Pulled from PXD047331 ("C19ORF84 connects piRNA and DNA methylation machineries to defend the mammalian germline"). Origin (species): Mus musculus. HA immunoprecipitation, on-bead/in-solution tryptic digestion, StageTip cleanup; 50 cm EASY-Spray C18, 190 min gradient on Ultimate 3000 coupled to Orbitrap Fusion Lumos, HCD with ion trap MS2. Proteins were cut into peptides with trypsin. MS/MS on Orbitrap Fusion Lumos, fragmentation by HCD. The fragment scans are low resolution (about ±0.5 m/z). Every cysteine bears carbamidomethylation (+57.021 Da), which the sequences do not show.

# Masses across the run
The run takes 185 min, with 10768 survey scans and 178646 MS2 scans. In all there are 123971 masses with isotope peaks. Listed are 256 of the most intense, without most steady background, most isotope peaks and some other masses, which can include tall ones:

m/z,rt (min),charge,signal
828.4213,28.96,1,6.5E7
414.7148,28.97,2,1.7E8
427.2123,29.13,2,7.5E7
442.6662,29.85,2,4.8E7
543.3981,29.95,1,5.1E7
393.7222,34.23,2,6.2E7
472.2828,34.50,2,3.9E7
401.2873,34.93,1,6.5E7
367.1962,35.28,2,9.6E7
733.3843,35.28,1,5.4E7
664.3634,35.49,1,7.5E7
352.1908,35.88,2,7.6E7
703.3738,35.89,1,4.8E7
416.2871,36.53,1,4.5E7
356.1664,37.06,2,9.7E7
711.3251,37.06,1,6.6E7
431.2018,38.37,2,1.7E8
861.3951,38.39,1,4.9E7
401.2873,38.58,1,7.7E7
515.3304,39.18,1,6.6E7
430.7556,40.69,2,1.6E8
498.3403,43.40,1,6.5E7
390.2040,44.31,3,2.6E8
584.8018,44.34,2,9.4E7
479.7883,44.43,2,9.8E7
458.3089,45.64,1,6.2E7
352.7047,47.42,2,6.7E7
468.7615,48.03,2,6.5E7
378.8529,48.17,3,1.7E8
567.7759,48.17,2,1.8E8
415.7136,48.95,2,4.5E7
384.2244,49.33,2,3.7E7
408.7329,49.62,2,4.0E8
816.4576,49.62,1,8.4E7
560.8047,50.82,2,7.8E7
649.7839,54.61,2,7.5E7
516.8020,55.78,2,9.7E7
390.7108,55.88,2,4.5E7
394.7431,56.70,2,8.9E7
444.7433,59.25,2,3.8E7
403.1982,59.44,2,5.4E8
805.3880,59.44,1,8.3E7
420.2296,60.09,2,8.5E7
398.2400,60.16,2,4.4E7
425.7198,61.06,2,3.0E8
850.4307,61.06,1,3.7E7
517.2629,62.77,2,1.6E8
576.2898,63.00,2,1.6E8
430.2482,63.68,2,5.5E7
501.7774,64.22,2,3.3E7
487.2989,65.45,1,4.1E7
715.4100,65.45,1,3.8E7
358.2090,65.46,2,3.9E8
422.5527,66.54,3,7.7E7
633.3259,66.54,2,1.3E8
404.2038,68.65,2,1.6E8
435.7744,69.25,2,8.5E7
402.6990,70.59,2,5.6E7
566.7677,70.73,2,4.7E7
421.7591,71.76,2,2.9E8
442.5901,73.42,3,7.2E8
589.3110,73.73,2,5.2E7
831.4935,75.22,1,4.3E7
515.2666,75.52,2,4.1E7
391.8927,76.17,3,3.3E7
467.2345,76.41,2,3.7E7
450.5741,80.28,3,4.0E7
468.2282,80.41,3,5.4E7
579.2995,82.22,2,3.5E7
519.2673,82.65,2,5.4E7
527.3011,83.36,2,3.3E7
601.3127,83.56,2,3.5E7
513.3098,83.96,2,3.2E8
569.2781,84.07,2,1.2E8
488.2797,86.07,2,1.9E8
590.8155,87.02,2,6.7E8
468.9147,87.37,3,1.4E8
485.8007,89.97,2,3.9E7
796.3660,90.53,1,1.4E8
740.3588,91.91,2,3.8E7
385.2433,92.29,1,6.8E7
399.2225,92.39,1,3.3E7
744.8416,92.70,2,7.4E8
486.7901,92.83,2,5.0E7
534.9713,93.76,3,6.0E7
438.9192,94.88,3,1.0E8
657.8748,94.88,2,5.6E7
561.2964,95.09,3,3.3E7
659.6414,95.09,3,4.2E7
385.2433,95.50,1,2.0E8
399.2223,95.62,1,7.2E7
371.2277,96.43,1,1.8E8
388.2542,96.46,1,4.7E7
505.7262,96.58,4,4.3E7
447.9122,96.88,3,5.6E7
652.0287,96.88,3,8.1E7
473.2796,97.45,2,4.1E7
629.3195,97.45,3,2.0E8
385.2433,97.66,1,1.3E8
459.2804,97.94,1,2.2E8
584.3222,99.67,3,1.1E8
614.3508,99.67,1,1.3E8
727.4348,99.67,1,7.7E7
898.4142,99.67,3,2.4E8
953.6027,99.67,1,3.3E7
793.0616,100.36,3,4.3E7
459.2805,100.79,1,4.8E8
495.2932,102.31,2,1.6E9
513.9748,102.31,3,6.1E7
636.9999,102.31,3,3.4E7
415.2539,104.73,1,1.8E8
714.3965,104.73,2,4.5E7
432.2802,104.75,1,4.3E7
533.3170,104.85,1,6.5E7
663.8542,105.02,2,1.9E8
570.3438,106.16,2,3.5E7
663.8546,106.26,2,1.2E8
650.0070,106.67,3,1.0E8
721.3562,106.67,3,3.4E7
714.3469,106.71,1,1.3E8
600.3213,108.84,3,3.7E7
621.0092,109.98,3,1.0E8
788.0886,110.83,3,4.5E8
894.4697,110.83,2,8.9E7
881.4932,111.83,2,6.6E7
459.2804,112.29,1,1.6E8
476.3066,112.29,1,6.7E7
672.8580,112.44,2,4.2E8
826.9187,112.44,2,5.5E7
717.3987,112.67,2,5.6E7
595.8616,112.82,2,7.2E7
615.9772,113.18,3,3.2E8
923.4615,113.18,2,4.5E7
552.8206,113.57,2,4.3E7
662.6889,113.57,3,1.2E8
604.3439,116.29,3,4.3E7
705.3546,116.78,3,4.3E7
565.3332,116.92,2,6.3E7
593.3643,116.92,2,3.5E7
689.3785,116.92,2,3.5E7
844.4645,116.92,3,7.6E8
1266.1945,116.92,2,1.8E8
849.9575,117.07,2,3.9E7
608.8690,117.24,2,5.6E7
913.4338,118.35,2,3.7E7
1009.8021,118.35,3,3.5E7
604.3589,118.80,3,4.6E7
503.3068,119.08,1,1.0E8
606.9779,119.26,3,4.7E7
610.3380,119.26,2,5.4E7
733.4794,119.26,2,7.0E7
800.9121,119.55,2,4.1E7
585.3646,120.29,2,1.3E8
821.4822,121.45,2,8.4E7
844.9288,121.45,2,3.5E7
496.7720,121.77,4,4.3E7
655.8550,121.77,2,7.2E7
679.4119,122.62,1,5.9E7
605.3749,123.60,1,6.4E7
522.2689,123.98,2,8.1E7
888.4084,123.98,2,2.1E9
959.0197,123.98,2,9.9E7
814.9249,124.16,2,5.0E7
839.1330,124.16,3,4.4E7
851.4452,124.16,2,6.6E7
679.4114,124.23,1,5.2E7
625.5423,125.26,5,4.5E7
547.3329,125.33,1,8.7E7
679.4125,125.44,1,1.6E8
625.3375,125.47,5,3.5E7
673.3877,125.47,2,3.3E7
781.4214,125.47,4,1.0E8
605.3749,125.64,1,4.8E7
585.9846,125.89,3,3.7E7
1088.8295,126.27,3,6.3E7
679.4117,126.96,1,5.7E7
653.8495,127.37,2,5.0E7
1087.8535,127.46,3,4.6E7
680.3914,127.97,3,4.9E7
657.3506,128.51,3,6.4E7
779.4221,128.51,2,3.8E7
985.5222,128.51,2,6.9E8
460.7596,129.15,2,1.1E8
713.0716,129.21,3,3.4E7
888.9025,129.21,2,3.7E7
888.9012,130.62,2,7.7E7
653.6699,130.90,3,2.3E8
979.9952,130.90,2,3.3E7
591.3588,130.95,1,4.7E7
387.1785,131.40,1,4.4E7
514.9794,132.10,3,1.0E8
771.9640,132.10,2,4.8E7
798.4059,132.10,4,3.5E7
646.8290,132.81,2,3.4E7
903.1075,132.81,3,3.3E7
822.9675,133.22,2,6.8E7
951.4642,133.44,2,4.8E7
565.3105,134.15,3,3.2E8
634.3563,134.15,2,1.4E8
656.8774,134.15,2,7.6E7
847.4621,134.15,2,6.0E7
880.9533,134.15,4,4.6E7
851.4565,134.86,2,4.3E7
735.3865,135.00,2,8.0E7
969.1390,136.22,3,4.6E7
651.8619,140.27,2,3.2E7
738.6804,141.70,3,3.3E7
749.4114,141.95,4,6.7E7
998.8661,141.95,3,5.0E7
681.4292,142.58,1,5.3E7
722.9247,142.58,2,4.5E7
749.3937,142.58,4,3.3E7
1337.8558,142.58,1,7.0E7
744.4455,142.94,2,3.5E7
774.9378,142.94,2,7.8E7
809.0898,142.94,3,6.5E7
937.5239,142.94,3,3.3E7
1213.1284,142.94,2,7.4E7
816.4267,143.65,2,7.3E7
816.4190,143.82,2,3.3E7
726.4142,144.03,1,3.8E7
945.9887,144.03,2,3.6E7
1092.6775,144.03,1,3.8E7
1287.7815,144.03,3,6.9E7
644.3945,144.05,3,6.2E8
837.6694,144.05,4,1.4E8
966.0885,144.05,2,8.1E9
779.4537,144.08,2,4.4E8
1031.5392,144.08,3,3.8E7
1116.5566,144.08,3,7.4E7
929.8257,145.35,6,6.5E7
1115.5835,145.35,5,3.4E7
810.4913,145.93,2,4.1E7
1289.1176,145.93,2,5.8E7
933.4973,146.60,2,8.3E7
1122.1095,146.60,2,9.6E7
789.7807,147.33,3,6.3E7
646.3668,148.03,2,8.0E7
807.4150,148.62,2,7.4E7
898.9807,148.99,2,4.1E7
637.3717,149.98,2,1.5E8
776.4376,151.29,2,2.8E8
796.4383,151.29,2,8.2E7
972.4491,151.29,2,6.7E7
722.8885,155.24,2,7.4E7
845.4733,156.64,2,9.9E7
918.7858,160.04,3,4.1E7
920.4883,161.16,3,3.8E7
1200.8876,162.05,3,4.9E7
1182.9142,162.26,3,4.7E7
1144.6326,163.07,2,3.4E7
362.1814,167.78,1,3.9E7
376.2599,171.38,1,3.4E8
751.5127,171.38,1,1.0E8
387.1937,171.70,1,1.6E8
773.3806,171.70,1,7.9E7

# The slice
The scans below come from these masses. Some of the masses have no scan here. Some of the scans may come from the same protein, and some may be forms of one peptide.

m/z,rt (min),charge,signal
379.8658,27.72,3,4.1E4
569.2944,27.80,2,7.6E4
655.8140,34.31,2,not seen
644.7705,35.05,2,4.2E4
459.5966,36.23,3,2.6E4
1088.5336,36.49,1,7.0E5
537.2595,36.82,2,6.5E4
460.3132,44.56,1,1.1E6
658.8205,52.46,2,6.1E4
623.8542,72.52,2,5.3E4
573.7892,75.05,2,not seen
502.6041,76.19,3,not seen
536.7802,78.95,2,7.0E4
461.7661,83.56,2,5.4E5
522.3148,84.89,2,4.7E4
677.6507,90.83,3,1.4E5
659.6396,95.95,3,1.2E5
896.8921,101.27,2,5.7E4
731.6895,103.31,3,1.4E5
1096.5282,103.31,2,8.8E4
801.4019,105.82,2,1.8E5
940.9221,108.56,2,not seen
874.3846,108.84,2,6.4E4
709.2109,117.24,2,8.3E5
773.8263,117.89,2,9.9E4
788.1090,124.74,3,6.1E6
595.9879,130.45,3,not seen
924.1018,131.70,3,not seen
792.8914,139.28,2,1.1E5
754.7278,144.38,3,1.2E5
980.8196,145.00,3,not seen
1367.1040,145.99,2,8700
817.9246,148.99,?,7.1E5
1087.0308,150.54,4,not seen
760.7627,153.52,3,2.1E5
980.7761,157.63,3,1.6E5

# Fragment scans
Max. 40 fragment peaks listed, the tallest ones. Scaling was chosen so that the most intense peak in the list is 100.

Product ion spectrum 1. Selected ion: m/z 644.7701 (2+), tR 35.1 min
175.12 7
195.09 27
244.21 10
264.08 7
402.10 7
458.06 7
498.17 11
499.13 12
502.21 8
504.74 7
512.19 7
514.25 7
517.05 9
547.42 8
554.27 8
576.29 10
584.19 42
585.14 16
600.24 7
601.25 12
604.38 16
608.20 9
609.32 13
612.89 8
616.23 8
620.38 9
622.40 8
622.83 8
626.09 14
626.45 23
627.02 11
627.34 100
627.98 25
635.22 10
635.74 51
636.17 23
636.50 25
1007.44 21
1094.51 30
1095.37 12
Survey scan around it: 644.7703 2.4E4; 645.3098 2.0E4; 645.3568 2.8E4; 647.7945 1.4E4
Proposed sequence: GHSSDSNPATCR 90%
Protein: RRP12-like protein (Rrp12, Q6P5B0)
Marked peaks: prec-H2O++ 635.74 | y_10+ 1094.51 | b_2+ 195.09 | y_9+ 1007.44 | y_5+ 604.38 | y_10+ isotope 1095.37 | y_11++ 616.23 | b_6-NH3+ 554.27 | b_3-H2O+ 264.08 | y_1+ 175.12

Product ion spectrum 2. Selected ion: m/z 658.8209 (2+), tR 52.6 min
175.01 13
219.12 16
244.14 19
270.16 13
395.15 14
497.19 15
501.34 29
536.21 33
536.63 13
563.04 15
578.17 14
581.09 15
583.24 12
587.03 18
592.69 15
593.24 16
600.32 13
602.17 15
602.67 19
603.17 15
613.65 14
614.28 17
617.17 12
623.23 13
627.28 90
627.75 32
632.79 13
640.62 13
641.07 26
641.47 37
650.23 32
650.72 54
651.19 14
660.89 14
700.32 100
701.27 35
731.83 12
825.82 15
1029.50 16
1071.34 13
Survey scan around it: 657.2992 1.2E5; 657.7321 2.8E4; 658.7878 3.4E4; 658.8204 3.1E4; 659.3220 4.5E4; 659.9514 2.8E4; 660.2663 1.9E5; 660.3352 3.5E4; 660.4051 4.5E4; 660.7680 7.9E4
Proposed sequence: SSLNSQPPTEEK 70%
Protein: E3 ubiquitin-protein ligase MYCBP2 (Mycbp2, Q7TPH6), if the peptide is right
Marked peaks: y_6+ 700.32 | prec-NH3++ 650.72 | y_6+ isotope 701.27 | prec-H2O++ 650.23 | y_9+ 1029.50 | y_5+ 603.17 | b_2+ 175.01 | b_3-H2O+ 270.16 | b_6-NH3+ 600.32 | b_6+ 617.17

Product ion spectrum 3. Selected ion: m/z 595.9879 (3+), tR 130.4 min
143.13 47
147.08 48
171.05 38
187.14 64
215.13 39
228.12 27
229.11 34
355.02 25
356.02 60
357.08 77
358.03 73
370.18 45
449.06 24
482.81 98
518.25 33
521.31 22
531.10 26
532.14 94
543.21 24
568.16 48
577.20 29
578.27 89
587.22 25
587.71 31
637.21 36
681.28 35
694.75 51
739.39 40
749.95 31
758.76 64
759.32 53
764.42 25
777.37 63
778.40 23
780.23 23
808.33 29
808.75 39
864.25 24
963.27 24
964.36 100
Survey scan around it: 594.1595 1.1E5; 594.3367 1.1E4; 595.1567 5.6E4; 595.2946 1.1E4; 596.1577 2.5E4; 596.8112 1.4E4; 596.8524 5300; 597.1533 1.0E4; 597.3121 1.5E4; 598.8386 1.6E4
Proposed sequence: GLVEDSGSFLIHTLAAR 90%
Protein: Glypican-2 (Gpc2, Q8BKV1)
Marked peaks: y_14++ 758.76 | y_13++ 694.75 | a_2+ 143.13 | y_15++ 808.75 | b_2+ 171.05 | y_12++ 637.21 | y_16+++ 577.20 | y_2-H2O+ 228.12 | y_5+ 531.10 | y_7-NH3+ 764.42 | y_9++ 521.31

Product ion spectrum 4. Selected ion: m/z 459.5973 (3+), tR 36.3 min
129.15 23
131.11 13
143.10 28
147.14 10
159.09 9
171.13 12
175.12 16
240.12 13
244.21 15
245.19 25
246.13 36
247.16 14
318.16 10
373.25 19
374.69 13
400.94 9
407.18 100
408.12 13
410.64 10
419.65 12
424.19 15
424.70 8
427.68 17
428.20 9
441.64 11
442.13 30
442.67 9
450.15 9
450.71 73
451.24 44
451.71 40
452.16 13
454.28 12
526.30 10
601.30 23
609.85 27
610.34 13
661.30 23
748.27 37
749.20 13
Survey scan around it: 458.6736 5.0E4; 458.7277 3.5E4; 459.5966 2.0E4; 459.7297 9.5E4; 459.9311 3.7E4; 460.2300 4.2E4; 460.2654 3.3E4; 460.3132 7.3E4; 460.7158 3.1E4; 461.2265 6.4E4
Proposed sequence: unidentified

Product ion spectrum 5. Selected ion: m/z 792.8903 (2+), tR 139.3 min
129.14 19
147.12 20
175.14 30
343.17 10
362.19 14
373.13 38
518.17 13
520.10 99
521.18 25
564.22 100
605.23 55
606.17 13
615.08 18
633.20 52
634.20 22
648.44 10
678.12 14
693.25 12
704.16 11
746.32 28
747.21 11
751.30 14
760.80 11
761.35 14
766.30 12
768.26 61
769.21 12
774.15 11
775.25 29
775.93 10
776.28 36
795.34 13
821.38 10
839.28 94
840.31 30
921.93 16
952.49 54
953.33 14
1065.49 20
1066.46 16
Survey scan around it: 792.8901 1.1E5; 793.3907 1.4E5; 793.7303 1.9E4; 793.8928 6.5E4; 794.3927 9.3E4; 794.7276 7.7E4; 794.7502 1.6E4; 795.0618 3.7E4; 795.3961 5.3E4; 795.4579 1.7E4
Proposed sequence: [-17.0265]-QFGGM[+15.9949]LLAYSGVQSK 99%
Protein: Calcium uptake protein 1, mitochondrial (Micu1, Q8VCX5)
Marked peaks: b_5+ 520.10 | y_8+ 839.28 | y_7+ 768.26 | y_6+ 605.23 | y_9+ 952.49 | b_6+ 633.20 | b_4+ 373.13 | y_8+ isotope 840.31 | b_7+ 746.32 | b_5+ isotope 521.18 | b_6+ isotope 634.20 | y_10+ 1065.49 | y_1+ 147.12 | y_10+ isotope 1066.46 | y_3+ 362.19 | y_9+ isotope 953.33 | y_7-NH3+ 751.30 | y_6+ isotope 606.17 | y_5+ 518.17 | y_7+ isotope 769.21 | b_7+ isotope 747.21 | y_8-H2O+ 821.38

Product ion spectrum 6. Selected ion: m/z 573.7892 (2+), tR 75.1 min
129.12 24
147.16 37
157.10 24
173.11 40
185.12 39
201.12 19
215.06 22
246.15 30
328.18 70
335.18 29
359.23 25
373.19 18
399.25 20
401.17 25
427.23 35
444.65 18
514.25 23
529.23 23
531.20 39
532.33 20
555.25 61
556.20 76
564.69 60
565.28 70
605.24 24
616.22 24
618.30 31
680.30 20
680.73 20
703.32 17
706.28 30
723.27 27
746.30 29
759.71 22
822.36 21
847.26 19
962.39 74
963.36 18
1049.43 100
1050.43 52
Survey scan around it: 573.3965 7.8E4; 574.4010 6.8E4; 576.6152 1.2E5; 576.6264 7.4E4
Proposed sequence: PSDTQSPVSTK 90%
Protein: Myb-binding protein 1A (Mybbp1a, Q7TPV4)
Marked peaks: y_10+ 1049.43 | y_9+ 962.39 | prec-H2O++ 564.69 | y_10+ isotope 1050.43 | b_2+ 185.12 | y_5+ 531.20 | y_1+ 147.16 | y_6+ 618.30 | y_3+ 335.18 | y_7+ 746.30 | b_4+ 401.17 | y_1-H2O+ 129.12 | a_2+ 157.10 | b_6+ 616.22 | b_5+ 529.23 | y_5-NH3+ 514.25 | a_4+ 373.19 | y_9+ isotope 963.36

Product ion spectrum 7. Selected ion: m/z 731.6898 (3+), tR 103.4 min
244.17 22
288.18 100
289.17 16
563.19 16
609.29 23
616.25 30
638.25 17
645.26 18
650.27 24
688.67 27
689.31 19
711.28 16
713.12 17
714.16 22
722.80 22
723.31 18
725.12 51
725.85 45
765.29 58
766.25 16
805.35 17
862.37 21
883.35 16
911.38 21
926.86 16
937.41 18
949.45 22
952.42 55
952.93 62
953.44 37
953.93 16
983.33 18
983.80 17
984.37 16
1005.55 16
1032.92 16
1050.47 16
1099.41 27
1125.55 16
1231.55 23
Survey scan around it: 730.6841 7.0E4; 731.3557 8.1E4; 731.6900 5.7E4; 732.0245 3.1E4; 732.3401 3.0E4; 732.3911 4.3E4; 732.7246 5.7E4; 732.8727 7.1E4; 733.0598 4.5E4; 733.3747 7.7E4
Proposed sequence: VAPDLISQQDTCVDSTSSLR via the M+1 peak 90%
Protein: Caspase activity and apoptosis inhibitor 1 (Caap1, Q8VDY9)
Marked peaks: y_2+ 288.18 | b_18++ 952.93 | y_7+ 765.29 | b_9+ 952.42 | prec-H2O+++ 725.12 | y_6+ 650.27 | b_6+ 609.29 | b_13++ 714.16 | y_7+ isotope 766.25 | y_5+ or y_10++ 563.19 | y_10+ 1125.55 | b_10-NH3+ 1050.47

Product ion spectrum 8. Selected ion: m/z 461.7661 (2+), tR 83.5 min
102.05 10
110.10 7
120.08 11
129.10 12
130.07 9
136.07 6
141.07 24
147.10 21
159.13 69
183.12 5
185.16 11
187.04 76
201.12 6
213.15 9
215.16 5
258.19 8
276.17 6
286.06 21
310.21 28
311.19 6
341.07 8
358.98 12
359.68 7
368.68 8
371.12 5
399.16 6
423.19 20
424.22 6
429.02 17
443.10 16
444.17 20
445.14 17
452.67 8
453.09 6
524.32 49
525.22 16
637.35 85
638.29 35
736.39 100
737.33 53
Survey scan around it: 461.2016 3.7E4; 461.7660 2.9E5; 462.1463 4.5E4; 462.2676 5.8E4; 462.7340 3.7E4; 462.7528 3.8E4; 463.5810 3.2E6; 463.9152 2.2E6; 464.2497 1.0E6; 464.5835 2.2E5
Proposed sequence: GEVLTLYK 99%
Protein: Electron transfer flavoprotein regulatory factor 1 (Etfrf1, Q91V16)
Marked peaks: y_6+ 736.39 | y_5+ 637.35 | b_2+ 187.04 | a_2+ 159.13 | y_6+ isotope 737.33 | y_4+ 524.32 | y_5+ isotope 638.29 | y_2+ 310.21 | b_3+ 286.06 | y_1+ 147.10 | y_3+ 423.19 | y_4+ isotope 525.22 | y_1-H2O+ 129.10 | a_3+ 258.19 | y_6++ 368.68 | prec-H2O++ 452.67 | y_6-H2O++ 359.68 | b_4+ 399.16 | imm Y 136.07 | y_3+ isotope 424.22 | a_4+ 371.12

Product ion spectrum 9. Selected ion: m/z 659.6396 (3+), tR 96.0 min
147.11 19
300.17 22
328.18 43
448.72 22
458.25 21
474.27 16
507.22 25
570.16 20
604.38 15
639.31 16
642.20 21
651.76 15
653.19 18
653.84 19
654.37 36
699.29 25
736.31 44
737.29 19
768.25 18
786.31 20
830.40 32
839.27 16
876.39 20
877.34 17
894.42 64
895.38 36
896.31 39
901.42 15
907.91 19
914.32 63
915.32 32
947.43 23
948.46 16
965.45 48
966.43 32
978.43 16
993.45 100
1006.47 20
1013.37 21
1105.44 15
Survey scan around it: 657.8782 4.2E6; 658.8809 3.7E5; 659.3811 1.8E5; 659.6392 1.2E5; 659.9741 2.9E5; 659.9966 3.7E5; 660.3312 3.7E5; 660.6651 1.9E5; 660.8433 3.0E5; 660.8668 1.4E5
Proposed sequence: HGSSSRSSSRYGQHGSGSR 90%
Protein: Hornerin (HRNR, Q86YZ3, Homo sapiens), a common contaminant
Marked peaks: b_7+ 699.29 | b_8+ 786.31 | prec-H2O+++ 653.84 | b_8-H2O+ or y_8-NH3+ 768.25

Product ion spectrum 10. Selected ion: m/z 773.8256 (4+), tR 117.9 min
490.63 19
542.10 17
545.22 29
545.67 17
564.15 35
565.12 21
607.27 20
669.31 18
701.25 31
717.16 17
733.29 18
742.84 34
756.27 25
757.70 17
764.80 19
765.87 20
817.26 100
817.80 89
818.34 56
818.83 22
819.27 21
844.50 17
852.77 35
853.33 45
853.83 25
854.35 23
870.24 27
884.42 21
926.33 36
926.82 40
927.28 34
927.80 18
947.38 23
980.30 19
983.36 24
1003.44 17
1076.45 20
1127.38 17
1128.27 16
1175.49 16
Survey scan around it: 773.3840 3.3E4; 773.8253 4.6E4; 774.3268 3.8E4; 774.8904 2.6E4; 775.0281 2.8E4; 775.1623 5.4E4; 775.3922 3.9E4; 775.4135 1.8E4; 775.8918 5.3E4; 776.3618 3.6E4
Proposed sequence: YCEHDFQM[+15.9949]LFAPCCHQCGEFIIGR via the M+1 peak 55%
Protein: LIM and senescent cell antigen-like-containing domain protein 1 (Lims1, Q99JW4), if the peptide is right
Marked peaks: y_13++ 817.26 | y_14++ 853.33 | y_15++ 926.82 | b_8++ 564.15 | y_16++ 983.36 | b_7++ 490.63 | b_7+ 980.30 | b_8+ 1127.38

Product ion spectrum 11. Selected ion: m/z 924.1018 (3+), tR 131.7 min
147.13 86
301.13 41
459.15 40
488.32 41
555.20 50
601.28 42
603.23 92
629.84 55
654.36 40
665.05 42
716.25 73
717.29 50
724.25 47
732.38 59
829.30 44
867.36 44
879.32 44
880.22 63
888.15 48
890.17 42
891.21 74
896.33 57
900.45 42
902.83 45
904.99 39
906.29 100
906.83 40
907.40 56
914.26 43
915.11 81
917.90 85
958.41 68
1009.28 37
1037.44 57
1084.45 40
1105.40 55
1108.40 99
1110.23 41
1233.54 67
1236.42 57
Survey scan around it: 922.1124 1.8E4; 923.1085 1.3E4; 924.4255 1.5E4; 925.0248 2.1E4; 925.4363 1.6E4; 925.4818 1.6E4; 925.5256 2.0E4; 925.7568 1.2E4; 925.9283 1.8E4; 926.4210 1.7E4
Proposed sequence: unassigned

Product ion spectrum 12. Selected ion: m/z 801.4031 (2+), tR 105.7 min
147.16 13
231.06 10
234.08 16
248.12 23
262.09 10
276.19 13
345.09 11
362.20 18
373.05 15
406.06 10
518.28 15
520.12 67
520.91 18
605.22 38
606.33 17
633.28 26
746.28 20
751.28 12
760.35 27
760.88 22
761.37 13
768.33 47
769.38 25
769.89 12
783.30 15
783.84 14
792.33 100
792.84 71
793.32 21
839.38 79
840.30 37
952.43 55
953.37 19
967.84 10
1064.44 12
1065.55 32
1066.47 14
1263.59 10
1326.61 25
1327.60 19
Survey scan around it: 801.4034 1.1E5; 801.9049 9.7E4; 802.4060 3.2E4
Against scan 5, this peptide measures about 17.03 Da heavier. The peaks in common include scan 5's y_1+, y_3+, y_5+, y_6+, y_7+, y_8+, y_9+ and y_10+.
Proposed sequence: QFGGM[+15.9949]LLAYSGVQSK 99%
Protein: Calcium uptake protein 1, mitochondrial (Micu1, Q8VCX5)
Marked peaks: prec-H2O++ 792.33 | y_8+ 839.38 | b_5-NH3+ 520.12 | y_9+ 952.43 | y_7+ 768.33 | y_6+ 605.22 | y_8+ isotope 840.30 | y_10+ 1065.55 | b_6-NH3+ 633.28 | y_7+ isotope 769.38 | y_13+ 1326.61 | a_2+ 248.12 | b_7-NH3+ 746.28 | y_13+ isotope 1327.60 | y_9+ isotope 953.37 | y_3+ 362.20 | y_6+ isotope 606.33 | y_2+ 234.08 | y_5+ 518.28 | b_4-NH3+ 373.05 | b_2+ 276.19 | y_1+ 147.16 | y_7-NH3+ 751.28 | y_3-NH3+ 345.09

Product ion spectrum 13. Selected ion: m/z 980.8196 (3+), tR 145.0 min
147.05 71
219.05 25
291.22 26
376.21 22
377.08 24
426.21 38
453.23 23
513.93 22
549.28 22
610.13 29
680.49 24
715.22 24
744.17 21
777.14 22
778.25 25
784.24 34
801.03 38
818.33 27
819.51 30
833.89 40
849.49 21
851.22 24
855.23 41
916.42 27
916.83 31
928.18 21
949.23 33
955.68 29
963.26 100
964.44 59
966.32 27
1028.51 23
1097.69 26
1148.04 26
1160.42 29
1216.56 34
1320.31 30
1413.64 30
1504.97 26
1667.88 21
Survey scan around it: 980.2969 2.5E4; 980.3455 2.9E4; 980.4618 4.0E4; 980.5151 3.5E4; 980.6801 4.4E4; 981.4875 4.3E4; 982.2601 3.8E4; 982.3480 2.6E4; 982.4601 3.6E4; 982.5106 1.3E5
Proposed sequence: no peptide assigned

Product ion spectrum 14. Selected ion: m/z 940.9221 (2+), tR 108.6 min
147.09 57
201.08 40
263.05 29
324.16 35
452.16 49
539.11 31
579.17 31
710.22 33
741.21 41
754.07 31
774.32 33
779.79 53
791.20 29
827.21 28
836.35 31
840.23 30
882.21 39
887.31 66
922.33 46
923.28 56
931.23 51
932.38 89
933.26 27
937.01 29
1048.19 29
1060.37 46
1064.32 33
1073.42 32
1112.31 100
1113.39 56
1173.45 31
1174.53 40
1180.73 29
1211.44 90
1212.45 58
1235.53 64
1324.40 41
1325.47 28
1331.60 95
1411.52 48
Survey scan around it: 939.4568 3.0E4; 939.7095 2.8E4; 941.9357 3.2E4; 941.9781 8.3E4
Proposed sequence: EVLQSLVDDGM[+15.9949]VDCER 90%
Protein: Meiotic nuclear division protein 1 homolog (Mnd1, Q8K396)
Marked peaks: y_9+ 1112.31 | y_10+ 1211.44 | y_10+ isotope 1212.45 | y_9+ isotope 1113.39 | b_4-H2O+ 452.16 | y_12+ 1411.52 | y_11+ 1324.40 | a_2+ 201.08 | y_7+ 882.21 | b_3-H2O+ 324.16 | y_4+ 579.17 | y_11+ isotope 1325.47 | y_14++ 827.21

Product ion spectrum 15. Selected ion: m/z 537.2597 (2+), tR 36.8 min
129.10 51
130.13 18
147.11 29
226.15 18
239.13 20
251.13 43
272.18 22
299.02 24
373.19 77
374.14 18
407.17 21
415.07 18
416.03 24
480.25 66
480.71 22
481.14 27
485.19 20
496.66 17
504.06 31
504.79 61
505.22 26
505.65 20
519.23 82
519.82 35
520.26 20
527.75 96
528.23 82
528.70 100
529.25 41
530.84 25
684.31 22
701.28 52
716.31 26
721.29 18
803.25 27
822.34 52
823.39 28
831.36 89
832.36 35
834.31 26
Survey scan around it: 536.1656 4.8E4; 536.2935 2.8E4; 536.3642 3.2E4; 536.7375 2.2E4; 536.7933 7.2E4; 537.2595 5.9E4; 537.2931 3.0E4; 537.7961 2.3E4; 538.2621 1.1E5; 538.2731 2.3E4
Proposed sequence: NKDVEDPEK 99%
Protein: Electron transfer flavoprotein regulatory factor 1 (Etfrf1, Q91V16)
Marked peaks: prec-H2O++ 528.70 | y_7+ 831.36 | y_3+ 373.19 | y_8++ 480.25 | b_6+ 701.28 | y_1-H2O+ 129.10 | y_7+ isotope 832.36 | y_1+ 147.11 | y_6+ 716.31 | b_6-NH3+ 684.31 | b_2-NH3+ 226.15 | y_3+ isotope 374.14

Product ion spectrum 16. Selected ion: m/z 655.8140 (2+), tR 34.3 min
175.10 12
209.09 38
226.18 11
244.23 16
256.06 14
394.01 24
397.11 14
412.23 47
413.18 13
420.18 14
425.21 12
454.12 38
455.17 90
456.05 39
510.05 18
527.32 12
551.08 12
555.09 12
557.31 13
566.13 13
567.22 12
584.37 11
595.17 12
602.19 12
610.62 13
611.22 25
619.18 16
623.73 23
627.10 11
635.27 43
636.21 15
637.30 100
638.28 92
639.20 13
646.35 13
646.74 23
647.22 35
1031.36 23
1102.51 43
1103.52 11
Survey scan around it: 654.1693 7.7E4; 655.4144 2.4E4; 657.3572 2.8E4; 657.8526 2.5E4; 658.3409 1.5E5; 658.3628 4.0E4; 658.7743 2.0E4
Proposed sequence: HAAGSANSGSAAGPR 90%
Protein: Leucine repeat adapter protein 25 (Fam89b, Q9QUI1)
Marked peaks: y_13+ 1102.51 | b_2+ 209.09 | prec-H2O++ 647.22 | y_12+ 1031.36 | y_1+ 175.10 | y_13+ isotope 1103.52

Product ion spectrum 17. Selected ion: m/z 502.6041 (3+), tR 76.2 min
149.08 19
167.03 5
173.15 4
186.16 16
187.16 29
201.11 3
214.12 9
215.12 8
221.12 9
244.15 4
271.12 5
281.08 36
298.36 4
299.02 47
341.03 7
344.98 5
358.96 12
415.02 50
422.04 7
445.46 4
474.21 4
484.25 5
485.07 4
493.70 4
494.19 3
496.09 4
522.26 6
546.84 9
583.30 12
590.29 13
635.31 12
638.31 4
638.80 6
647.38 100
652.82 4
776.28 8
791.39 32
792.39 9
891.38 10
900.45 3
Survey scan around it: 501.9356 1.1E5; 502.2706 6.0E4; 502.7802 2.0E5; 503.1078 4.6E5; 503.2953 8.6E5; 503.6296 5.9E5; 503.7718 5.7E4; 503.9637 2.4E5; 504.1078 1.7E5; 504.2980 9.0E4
Proposed sequence: unknown

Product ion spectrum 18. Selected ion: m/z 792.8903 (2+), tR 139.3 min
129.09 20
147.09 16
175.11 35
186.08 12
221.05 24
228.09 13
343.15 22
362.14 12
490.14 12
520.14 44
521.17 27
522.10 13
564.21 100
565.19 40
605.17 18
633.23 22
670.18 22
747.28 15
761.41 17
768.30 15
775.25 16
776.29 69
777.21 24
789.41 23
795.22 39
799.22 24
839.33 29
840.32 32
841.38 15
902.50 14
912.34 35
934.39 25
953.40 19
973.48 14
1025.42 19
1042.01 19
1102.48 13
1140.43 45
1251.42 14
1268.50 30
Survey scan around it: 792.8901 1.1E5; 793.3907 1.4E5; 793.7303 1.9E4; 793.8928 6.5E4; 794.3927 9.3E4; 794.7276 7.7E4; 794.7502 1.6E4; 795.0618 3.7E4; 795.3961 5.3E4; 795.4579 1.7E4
The same precursor as scan 5 and at about the same time. Shared peaks include scan 5's b_5+, b_6+, y_1+, y_3+, y_7+ and y_8+.
Proposed sequence: [-17.0265]-QFGGM[+15.9949]LLAYSGVQSK 99%
Protein: Calcium uptake protein 1, mitochondrial (Micu1, Q8VCX5)
Marked peaks: b_5+ 520.14 | y_8+ 839.33 | y_9-H2O+ 934.39 | b_8-H2O+ 799.22 | a_8+ 789.41 | b_6+ 633.23 | y_1-H2O+ 129.09 | y_6+ or a_6+ 605.17 | y_1+ 147.09 | y_7+ 768.30 | y_3+ 362.14

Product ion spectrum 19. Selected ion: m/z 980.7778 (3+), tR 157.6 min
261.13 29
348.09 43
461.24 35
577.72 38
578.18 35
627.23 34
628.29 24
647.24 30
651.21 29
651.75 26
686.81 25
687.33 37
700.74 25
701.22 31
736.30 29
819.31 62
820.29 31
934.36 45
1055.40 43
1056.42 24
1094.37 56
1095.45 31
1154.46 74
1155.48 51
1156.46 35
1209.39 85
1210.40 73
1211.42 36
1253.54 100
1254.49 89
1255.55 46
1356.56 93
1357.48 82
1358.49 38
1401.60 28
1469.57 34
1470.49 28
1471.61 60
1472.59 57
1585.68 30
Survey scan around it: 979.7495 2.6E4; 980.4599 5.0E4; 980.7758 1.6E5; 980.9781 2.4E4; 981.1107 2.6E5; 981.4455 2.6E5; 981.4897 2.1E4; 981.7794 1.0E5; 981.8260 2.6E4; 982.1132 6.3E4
Proposed sequence: VELSDHVCDVVFALFDCDGN[+0.9840]GELSNK 85%
Protein: Calcium uptake protein 1, mitochondrial (Micu1, Q8VCX5)
Marked peaks: b_11+ 1253.54 | y_12+ or y_24++ 1356.56 | b_11+ isotope 1254.49 | y_11+ 1209.39 | b_10+ 1154.46 | y_11+ isotope 1210.40 | y_8+ 819.31 | b_13+ 1471.61 | b_13+ isotope 1472.59 | y_10+ 1094.37 | b_10+ isotope 1155.48 | y_9+ 934.36 | b_9+ 1055.40 | y_3+ 348.09 | b_10++ 577.72 | y_4+ 461.24 | y_13+ 1469.57 | b_11++ 627.23 | y_10+ isotope 1095.45 | y_8+ isotope 820.29 | y_6+ 647.24 | b_13++ 736.30 | y_2+ 261.13 | y_13+ isotope 1470.49 | b_12++ 700.74 | b_9+ isotope 1056.42

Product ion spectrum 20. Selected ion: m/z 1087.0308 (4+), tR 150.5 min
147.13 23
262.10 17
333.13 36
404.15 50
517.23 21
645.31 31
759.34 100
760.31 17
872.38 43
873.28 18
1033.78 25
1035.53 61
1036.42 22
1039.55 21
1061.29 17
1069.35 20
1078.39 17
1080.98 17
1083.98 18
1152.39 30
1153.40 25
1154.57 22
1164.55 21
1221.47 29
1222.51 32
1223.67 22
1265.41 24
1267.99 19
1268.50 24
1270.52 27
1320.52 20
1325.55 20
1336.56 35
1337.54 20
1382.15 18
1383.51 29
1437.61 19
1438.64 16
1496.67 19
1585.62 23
Proposed sequence: ISPETLEQDGTVLLPDCHTEGQNILFTDGEYINQIAASR 90%
Protein: E3 ubiquitin-protein ligase MYCBP2 (Mycbp2, Q7TPH6)
Marked peaks: y_7+ 759.34 | y_9+ 1035.53 | y_4+ 404.15 | y_8+ 872.38 | y_3+ 333.13 | y_12+ 1336.56 | y_6+ 645.31 | y_11+ 1221.47 | b_13+ 1383.51 | b_12+ 1270.52 | b_23++ 1268.50 | y_9+ isotope 1036.42 | y_5+ 517.23 | y_10+ 1164.55 | y_12+ isotope 1337.54 | y_13+ 1437.61 | b_14+ 1496.67 | y_8+ isotope 873.28 | y_2+ 262.10 | y_7+ isotope 760.31 | y_13+ isotope 1438.64

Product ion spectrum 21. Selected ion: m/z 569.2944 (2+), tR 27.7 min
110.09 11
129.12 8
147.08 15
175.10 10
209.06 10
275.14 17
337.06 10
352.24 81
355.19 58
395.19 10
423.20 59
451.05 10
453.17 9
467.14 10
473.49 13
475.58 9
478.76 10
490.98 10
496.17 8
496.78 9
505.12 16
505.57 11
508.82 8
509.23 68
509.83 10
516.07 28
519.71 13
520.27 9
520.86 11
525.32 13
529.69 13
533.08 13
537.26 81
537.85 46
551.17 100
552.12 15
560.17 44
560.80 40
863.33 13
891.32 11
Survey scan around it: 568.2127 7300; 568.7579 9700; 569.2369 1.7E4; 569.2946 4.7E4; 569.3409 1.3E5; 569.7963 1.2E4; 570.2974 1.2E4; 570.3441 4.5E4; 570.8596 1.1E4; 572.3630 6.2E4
Proposed sequence: VM[+15.9949]EKETEKK 98%
Protein: Erlin-2 (Erlin2, Q8BFZ9)
Marked peaks: prec-H2O++ 560.17 | y_2+ 275.14 | y_4+ 505.12 | y_1+ 147.08 | b_7+ 863.33 | y_8++ 519.71 | y_7+ 891.32 | y_1-H2O+ 129.12

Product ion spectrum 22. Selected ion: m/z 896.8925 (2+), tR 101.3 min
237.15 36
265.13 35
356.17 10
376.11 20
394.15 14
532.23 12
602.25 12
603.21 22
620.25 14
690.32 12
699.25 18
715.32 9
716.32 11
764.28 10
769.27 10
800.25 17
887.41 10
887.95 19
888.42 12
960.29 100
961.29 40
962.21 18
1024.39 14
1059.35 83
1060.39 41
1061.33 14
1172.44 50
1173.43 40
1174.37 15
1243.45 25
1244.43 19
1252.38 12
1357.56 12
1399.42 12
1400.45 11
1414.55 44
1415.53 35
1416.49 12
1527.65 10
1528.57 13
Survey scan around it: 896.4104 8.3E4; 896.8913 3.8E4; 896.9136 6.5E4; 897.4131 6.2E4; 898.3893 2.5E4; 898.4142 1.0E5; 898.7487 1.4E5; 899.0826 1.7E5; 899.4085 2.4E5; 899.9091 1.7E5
Proposed sequence: no confident match

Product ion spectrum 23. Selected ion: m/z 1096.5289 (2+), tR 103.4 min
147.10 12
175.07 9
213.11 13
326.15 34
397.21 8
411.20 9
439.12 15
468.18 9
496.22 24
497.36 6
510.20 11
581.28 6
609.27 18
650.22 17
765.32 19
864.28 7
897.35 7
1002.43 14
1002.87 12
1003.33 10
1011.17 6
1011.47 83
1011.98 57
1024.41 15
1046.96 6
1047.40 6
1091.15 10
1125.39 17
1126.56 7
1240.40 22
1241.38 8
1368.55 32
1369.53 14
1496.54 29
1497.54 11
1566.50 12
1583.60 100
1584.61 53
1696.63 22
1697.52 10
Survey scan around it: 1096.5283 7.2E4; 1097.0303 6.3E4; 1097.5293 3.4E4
Proposed sequence: VAPDLISQQDTCVDSTSSLR 99%
Protein: Caspase activity and apoptosis inhibitor 1 (Caap1, Q8VDY9)
Marked peaks: y_14+ 1583.60 | y_18++ 1011.47 | y_14+ isotope 1584.61 | y_12+ 1368.55 | y_13+ 1496.54 | b_5+ 496.22 | y_11+ 1240.40 | y_15+ 1696.63 | y_7+ 765.32 | b_6+ 609.27 | y_10+ 1125.39 | y_6+ 650.22 | y_9+ 1024.41 | y_18-H2O++ 1002.43 | y_12+ isotope 1369.53 | y_14-NH3+ 1566.50 | y_13+ isotope 1497.54 | y_15+ isotope 1697.52 | a_5+ 468.18 | y_1+ 175.07 | y_11+ isotope 1241.38 | y_8+ 864.28 | y_10+ isotope 1126.56 | y_19++ 1046.96 | b_5+ isotope 497.36 | a_6+ 581.28

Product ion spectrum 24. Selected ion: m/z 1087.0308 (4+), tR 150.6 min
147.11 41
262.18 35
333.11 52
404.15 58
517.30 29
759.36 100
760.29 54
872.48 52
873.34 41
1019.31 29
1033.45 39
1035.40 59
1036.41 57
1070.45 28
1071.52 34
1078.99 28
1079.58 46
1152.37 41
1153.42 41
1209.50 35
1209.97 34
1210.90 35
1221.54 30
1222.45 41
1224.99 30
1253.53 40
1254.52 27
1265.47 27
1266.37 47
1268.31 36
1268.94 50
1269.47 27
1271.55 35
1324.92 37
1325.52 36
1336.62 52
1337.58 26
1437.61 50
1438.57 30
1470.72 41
The same precursor as scan 20 and at about the same time. Recurring here: scan 20's y_4+, y_5+, y_7+, y_8+, y_9+, y_11+, y_12+ and y_13+.
Proposed sequence: ISPETLEQDGTVLLPDCHTEGQNILFTDGEYINQIAASR 90%
Protein: E3 ubiquitin-protein ligase MYCBP2 (Mycbp2, Q7TPH6)
Marked peaks: y_7+ 759.36 | y_9+ 1035.40 | y_4+ 404.15 | y_7+ isotope 760.29 | y_3+ 333.11 | y_8+ 872.48 | y_12+ 1336.62 | y_13+ 1437.61 | b_12-NH3+ 1253.53 | b_24++ 1324.92 | b_23++ 1268.31 | y_2+ 262.18 | b_22++ 1210.90 | y_11+ 1221.54 | y_13+ isotope 1438.57 | y_5+ 517.30 | b_10+ 1070.45 | b_12-NH3+ isotope 1254.52 | y_12+ isotope 1337.58

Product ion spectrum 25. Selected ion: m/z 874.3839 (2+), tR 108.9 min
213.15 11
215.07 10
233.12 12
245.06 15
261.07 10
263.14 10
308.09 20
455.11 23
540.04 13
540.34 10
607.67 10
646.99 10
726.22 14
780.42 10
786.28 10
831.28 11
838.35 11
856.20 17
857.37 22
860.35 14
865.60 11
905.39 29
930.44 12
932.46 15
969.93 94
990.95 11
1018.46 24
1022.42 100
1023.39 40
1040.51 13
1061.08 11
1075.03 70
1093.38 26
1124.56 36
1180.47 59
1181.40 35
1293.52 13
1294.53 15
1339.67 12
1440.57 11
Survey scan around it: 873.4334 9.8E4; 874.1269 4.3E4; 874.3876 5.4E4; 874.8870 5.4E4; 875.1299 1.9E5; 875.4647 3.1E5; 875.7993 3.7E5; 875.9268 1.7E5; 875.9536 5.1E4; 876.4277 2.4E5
Proposed sequence: FCM[+15.9949]ISAPFCDSQLR 90%
Protein: Condensin complex subunit 1 (Ncapd2, Q8K2Z4)
Marked peaks: y_8+ 1022.42 | y_10+ 1180.47 | y_8+ isotope 1023.39 | y_10+ isotope 1181.40 | y_9+ 1093.38 | b_3+ 455.11 | b_2+ 308.09 | b_6+ 726.22 | y_11+ 1293.52 | y_12+ 1440.57 | prec-H2O++ 865.60

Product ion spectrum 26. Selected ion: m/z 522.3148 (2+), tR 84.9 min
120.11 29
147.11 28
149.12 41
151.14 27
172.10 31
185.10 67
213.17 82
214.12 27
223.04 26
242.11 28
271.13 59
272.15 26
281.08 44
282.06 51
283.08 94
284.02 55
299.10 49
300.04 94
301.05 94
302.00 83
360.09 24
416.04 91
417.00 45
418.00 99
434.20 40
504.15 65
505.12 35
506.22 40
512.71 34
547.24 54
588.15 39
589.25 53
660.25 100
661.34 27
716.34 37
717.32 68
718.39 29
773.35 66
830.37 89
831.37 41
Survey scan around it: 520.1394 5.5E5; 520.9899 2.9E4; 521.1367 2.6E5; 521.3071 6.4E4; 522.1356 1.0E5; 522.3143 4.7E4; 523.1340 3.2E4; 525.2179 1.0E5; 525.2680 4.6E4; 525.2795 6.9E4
Proposed sequence: GNVILIGTTR 90%
Protein: Echinoderm microtubule-associated protein-like 1 (Eml1, Q05BC3)
Marked peaks: y_6+ 660.25 | y_7+ 773.35 | b_3+ 271.13 | y_5+ 547.24 | y_4+ 434.20 | b_2+ 172.10 | y_6+ isotope 661.34 | y_3-NH3+ 360.09

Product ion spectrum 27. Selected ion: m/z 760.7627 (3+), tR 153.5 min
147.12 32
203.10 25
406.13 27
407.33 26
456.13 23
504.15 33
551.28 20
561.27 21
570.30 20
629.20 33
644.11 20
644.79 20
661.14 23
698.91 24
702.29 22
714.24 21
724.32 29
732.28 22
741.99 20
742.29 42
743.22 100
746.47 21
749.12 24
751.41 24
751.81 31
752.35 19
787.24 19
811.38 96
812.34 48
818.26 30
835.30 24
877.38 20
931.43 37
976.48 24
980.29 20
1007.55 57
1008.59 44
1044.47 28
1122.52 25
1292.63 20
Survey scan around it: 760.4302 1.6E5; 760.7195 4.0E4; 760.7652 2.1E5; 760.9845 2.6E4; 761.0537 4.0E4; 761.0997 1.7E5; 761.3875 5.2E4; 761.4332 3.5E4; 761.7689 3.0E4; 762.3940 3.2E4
Proposed sequence: GQVSEM[+15.9949]AVLLIDPVPQIAALAK via the M+1 peak 90%
Protein: Condensin complex subunit 1 (Ncapd2, Q8K2Z4)
Marked peaks: y_8+ 811.38 | y_10+ 1007.55 | y_8+ isotope 812.34 | y_10+ isotope 1008.59 | b_9+ 931.43 | y_10++ 504.15 | y_1+ 147.12 | b_8+ 818.26 | b_10+ 1044.47 | y_8++ 406.13 | y_11+ 1122.52 | y_5-NH3+ or y_9++ 456.13 | b_7-NH3+ 702.29 | b_11-H2O++ 570.30

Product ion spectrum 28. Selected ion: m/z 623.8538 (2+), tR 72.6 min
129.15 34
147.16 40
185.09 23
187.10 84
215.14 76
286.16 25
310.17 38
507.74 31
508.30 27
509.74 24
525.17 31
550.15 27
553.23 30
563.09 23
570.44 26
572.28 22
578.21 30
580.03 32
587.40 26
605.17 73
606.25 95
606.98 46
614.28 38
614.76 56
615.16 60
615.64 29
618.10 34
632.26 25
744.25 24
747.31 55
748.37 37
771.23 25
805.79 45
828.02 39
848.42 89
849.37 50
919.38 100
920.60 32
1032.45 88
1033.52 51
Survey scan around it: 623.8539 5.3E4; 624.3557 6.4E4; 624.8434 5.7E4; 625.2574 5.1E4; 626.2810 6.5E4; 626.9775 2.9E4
Proposed sequence: ITIATGQVAGTSK 90%
Protein: Echinoderm microtubule-associated protein-like 1 (Eml1, Q05BC3)
Marked peaks: y_10+ 919.38 | y_9+ 848.42 | y_11+ 1032.45 | a_2+ 187.10 | b_2+ 215.14 | prec-H2O++ 615.16 | y_8+ 747.31 | y_11+ isotope 1033.52 | y_9+ isotope 849.37 | y_1+ 147.16 | b_3-H2O+ 310.17 | y_1-H2O+ 129.15

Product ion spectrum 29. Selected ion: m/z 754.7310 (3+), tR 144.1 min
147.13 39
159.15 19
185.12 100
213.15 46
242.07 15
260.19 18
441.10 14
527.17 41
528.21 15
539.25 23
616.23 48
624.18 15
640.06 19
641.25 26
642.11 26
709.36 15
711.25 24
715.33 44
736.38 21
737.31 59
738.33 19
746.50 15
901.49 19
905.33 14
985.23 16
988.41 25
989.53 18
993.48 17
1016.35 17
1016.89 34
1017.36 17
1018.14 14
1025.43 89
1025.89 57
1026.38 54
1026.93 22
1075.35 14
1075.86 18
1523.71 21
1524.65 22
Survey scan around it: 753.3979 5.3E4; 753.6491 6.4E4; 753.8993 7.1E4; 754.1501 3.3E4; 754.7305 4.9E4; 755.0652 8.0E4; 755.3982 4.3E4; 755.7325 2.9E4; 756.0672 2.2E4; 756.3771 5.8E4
Proposed sequence: LVELM[+15.9949]HPSFGFSWVLQDLK 90%
Protein: Uncharacterized aarF domain-containing protein kinase 5 (Adck5, Q80V03)
Marked peaks: a_2+ 185.12 | y_17++ 1025.43 | y_5+ 616.23 | b_2+ 213.15 | y_6+ 715.33 | y_1+ 147.13 | y_16+++ 641.25 | y_8+ 988.41 | a_6+ or y_18-H2O+++ 711.25 | y_13+ isotope 1524.65 | y_13+ 1523.71 | y_7+ 901.49 | imm W 159.15 | y_2+ 260.19 | y_8+ isotope 989.53 | b_17-NH3++ or b_17-H2O++ 993.48 | y_2-H2O+ 242.07 | y_18++ 1075.35 | b_8-H2O+ 905.33

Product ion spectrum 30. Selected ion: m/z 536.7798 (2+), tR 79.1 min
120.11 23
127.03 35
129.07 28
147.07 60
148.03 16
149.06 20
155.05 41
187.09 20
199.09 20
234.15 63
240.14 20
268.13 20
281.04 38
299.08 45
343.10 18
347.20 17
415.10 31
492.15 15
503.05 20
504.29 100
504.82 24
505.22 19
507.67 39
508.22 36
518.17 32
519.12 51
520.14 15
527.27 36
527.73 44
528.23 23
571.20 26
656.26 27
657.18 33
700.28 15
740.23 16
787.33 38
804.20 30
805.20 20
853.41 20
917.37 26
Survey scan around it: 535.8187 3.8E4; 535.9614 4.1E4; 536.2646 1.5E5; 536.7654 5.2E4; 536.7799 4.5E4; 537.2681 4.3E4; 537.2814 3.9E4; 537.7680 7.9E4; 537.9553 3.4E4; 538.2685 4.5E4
Proposed sequence: EGVSEDLPVK 95%
Protein: E3 ubiquitin-protein ligase MYCBP2 (Mycbp2, Q7TPH6)
Marked peaks: y_1+ 147.07 | prec-H2O++ 527.73 | y_7+ 787.33 | y_1-H2O+ 129.07 | y_5+ 571.20 | b_2+ 187.09 | b_3-H2O+ 268.13 | y_3+ 343.10 | y_6+ 700.28

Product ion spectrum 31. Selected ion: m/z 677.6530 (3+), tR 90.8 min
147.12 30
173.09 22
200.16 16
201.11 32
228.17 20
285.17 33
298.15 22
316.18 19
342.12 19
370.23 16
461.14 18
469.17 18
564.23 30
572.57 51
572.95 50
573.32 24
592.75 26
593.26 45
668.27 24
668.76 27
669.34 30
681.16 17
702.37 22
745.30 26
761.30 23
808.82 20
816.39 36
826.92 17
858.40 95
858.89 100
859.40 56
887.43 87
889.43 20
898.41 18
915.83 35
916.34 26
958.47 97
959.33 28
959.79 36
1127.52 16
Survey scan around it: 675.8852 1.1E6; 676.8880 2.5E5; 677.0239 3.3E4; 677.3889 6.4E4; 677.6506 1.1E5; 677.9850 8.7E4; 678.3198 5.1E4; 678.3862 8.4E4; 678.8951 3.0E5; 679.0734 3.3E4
Proposed sequence: LSDPEGGVEEEPFHTIM[+15.9949]K 90%
Protein: Condensin complex subunit 1 (Ncapd2, Q8K2Z4)
Marked peaks: y_15++ 858.89 | y_15+++ 572.57 | y_17++ 959.79 | y_16++ 915.83 | b_2+ 201.11 | y_1+ 147.12 | y_13++ 745.30 | a_2+ 173.09 | b_3-H2O+ 298.15 | y_7+ 889.43 | b_3+ 316.18

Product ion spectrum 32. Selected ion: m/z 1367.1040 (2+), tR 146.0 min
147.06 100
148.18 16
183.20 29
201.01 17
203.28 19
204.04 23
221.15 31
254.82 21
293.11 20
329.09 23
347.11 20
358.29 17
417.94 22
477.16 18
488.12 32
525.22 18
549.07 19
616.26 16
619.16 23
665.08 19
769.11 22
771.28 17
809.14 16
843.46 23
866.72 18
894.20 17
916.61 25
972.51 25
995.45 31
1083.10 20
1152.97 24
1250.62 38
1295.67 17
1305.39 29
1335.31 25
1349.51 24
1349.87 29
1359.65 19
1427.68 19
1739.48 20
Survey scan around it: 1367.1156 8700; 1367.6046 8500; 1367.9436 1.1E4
Proposed sequence: M[+15.9949]FDLNGDGEVDM[+15.9949]EEFEQVQSIIR 90%
Protein: Calcium uptake protein 1, mitochondrial (Micu1, Q8VCX5)
Marked peaks: y_4+ 488.12 | b_9+ 995.45 | y_8+ 972.51 | y_7+ 843.46 | b_5-H2O+ 619.16 | y_11-H2O+ 1359.65 | b_7+ 809.14 | y_5+ 616.26

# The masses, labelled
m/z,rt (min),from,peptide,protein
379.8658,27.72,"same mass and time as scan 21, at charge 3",VM[+15.9949]EKETEKK,Erlin2
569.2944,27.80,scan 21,VM[+15.9949]EKETEKK,Erlin2
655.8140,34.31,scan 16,HAAGSANSGSAAGPR,Fam89b
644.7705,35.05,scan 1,GHSSDSNPATCR,Rrp12
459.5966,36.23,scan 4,unassigned,-
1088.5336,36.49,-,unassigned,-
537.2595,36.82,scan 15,NKDVEDPEK,Etfrf1
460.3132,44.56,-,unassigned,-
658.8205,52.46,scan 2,SSLNSQPPTEEK (uncertain),"Mycbp2, if the peptide is right"
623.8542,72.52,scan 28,ITIATGQVAGTSK,Eml1
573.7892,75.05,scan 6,PSDTQSPVSTK,Mybbp1a
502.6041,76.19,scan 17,unassigned,-
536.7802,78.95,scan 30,EGVSEDLPVK,Mycbp2
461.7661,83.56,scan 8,GEVLTLYK,Etfrf1
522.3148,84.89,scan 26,GNVILIGTTR,Eml1
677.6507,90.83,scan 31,LSDPEGGVEEEPFHTIM[+15.9949]K,Ncapd2
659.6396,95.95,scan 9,HGSSSRSSSRYGQHGSGSR,"HRNR of Homo sapiens, a contaminant"
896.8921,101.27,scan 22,unassigned,-
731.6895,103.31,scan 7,VAPDLISQQDTCVDSTSSLR via the M+1 peak,Caap1
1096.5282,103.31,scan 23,VAPDLISQQDTCVDSTSSLR,Caap1
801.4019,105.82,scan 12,QFGGM[+15.9949]LLAYSGVQSK,Micu1
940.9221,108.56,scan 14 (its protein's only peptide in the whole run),EVLQSLVDDGM[+15.9949]VDCER,Mnd1 (rests on one peptide)
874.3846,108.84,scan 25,FCM[+15.9949]ISAPFCDSQLR,Ncapd2
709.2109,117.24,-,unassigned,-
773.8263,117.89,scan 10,YCEHDFQM[+15.9949]LFAPCCHQCGEFIIGR via the M+1 peak (uncertain),"Lims1, if the peptide is right"
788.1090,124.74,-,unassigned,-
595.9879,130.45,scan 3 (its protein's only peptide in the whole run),GLVEDSGSFLIHTLAAR,Gpc2 (rests on one peptide)
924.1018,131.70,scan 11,unassigned,-
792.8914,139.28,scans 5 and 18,[-17.0265]-QFGGM[+15.9949]LLAYSGVQSK,Micu1
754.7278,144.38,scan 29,LVELM[+15.9949]HPSFGFSWVLQDLK,Adck5
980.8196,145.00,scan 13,unassigned,-
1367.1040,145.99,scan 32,M[+15.9949]FDLNGDGEVDM[+15.9949]EEFEQVQSIIR,Micu1
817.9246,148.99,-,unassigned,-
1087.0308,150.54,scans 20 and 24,ISPETLEQDGTVLLPDCHTEGQNILFTDGEYINQIAASR,Mycbp2
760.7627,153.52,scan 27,GQVSEM[+15.9949]AVLLIDPVPQIAALAK via the M+1 peak,Ncapd2
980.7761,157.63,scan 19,VELSDHVCDVVFALFDCDGN[+0.9840]GELSNK,Micu1

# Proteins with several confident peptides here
- Scans 5, 12, 18, 19 and 32: 3 peptides of Calcium uptake protein 1, mitochondrial (Micu1, Q8VCX5). These scans cover residues 231-253, 328-342 and 408-433 of its 477 residues.
- Scans 8 and 15: 2 peptides of Electron transfer flavoprotein regulatory factor 1 (Etfrf1, Q91V16). These scans cover residues 7-14 and 41-49 of its 86 residues.
- Scans 20, 24 and 30: 2 peptides of E3 ubiquitin-protein ligase MYCBP2 (Mycbp2, Q7TPH6). These scans cover residues 438-476 and 3452-3461 of its 4749 residues. Scan 2 may belong here too.
- Scans 25, 27 and 31: 3 peptides of Condensin complex subunit 1 (Ncapd2, Q8K2Z4). These scans cover residues 1034-1047, 1119-1140 and 1164-1181 of its 1392 residues.
- Scans 26 and 28: 2 peptides of Echinoderm microtubule-associated protein-like 1 (Eml1, Q05BC3). These scans cover residues 283-295 and 513-522 of its 814 residues.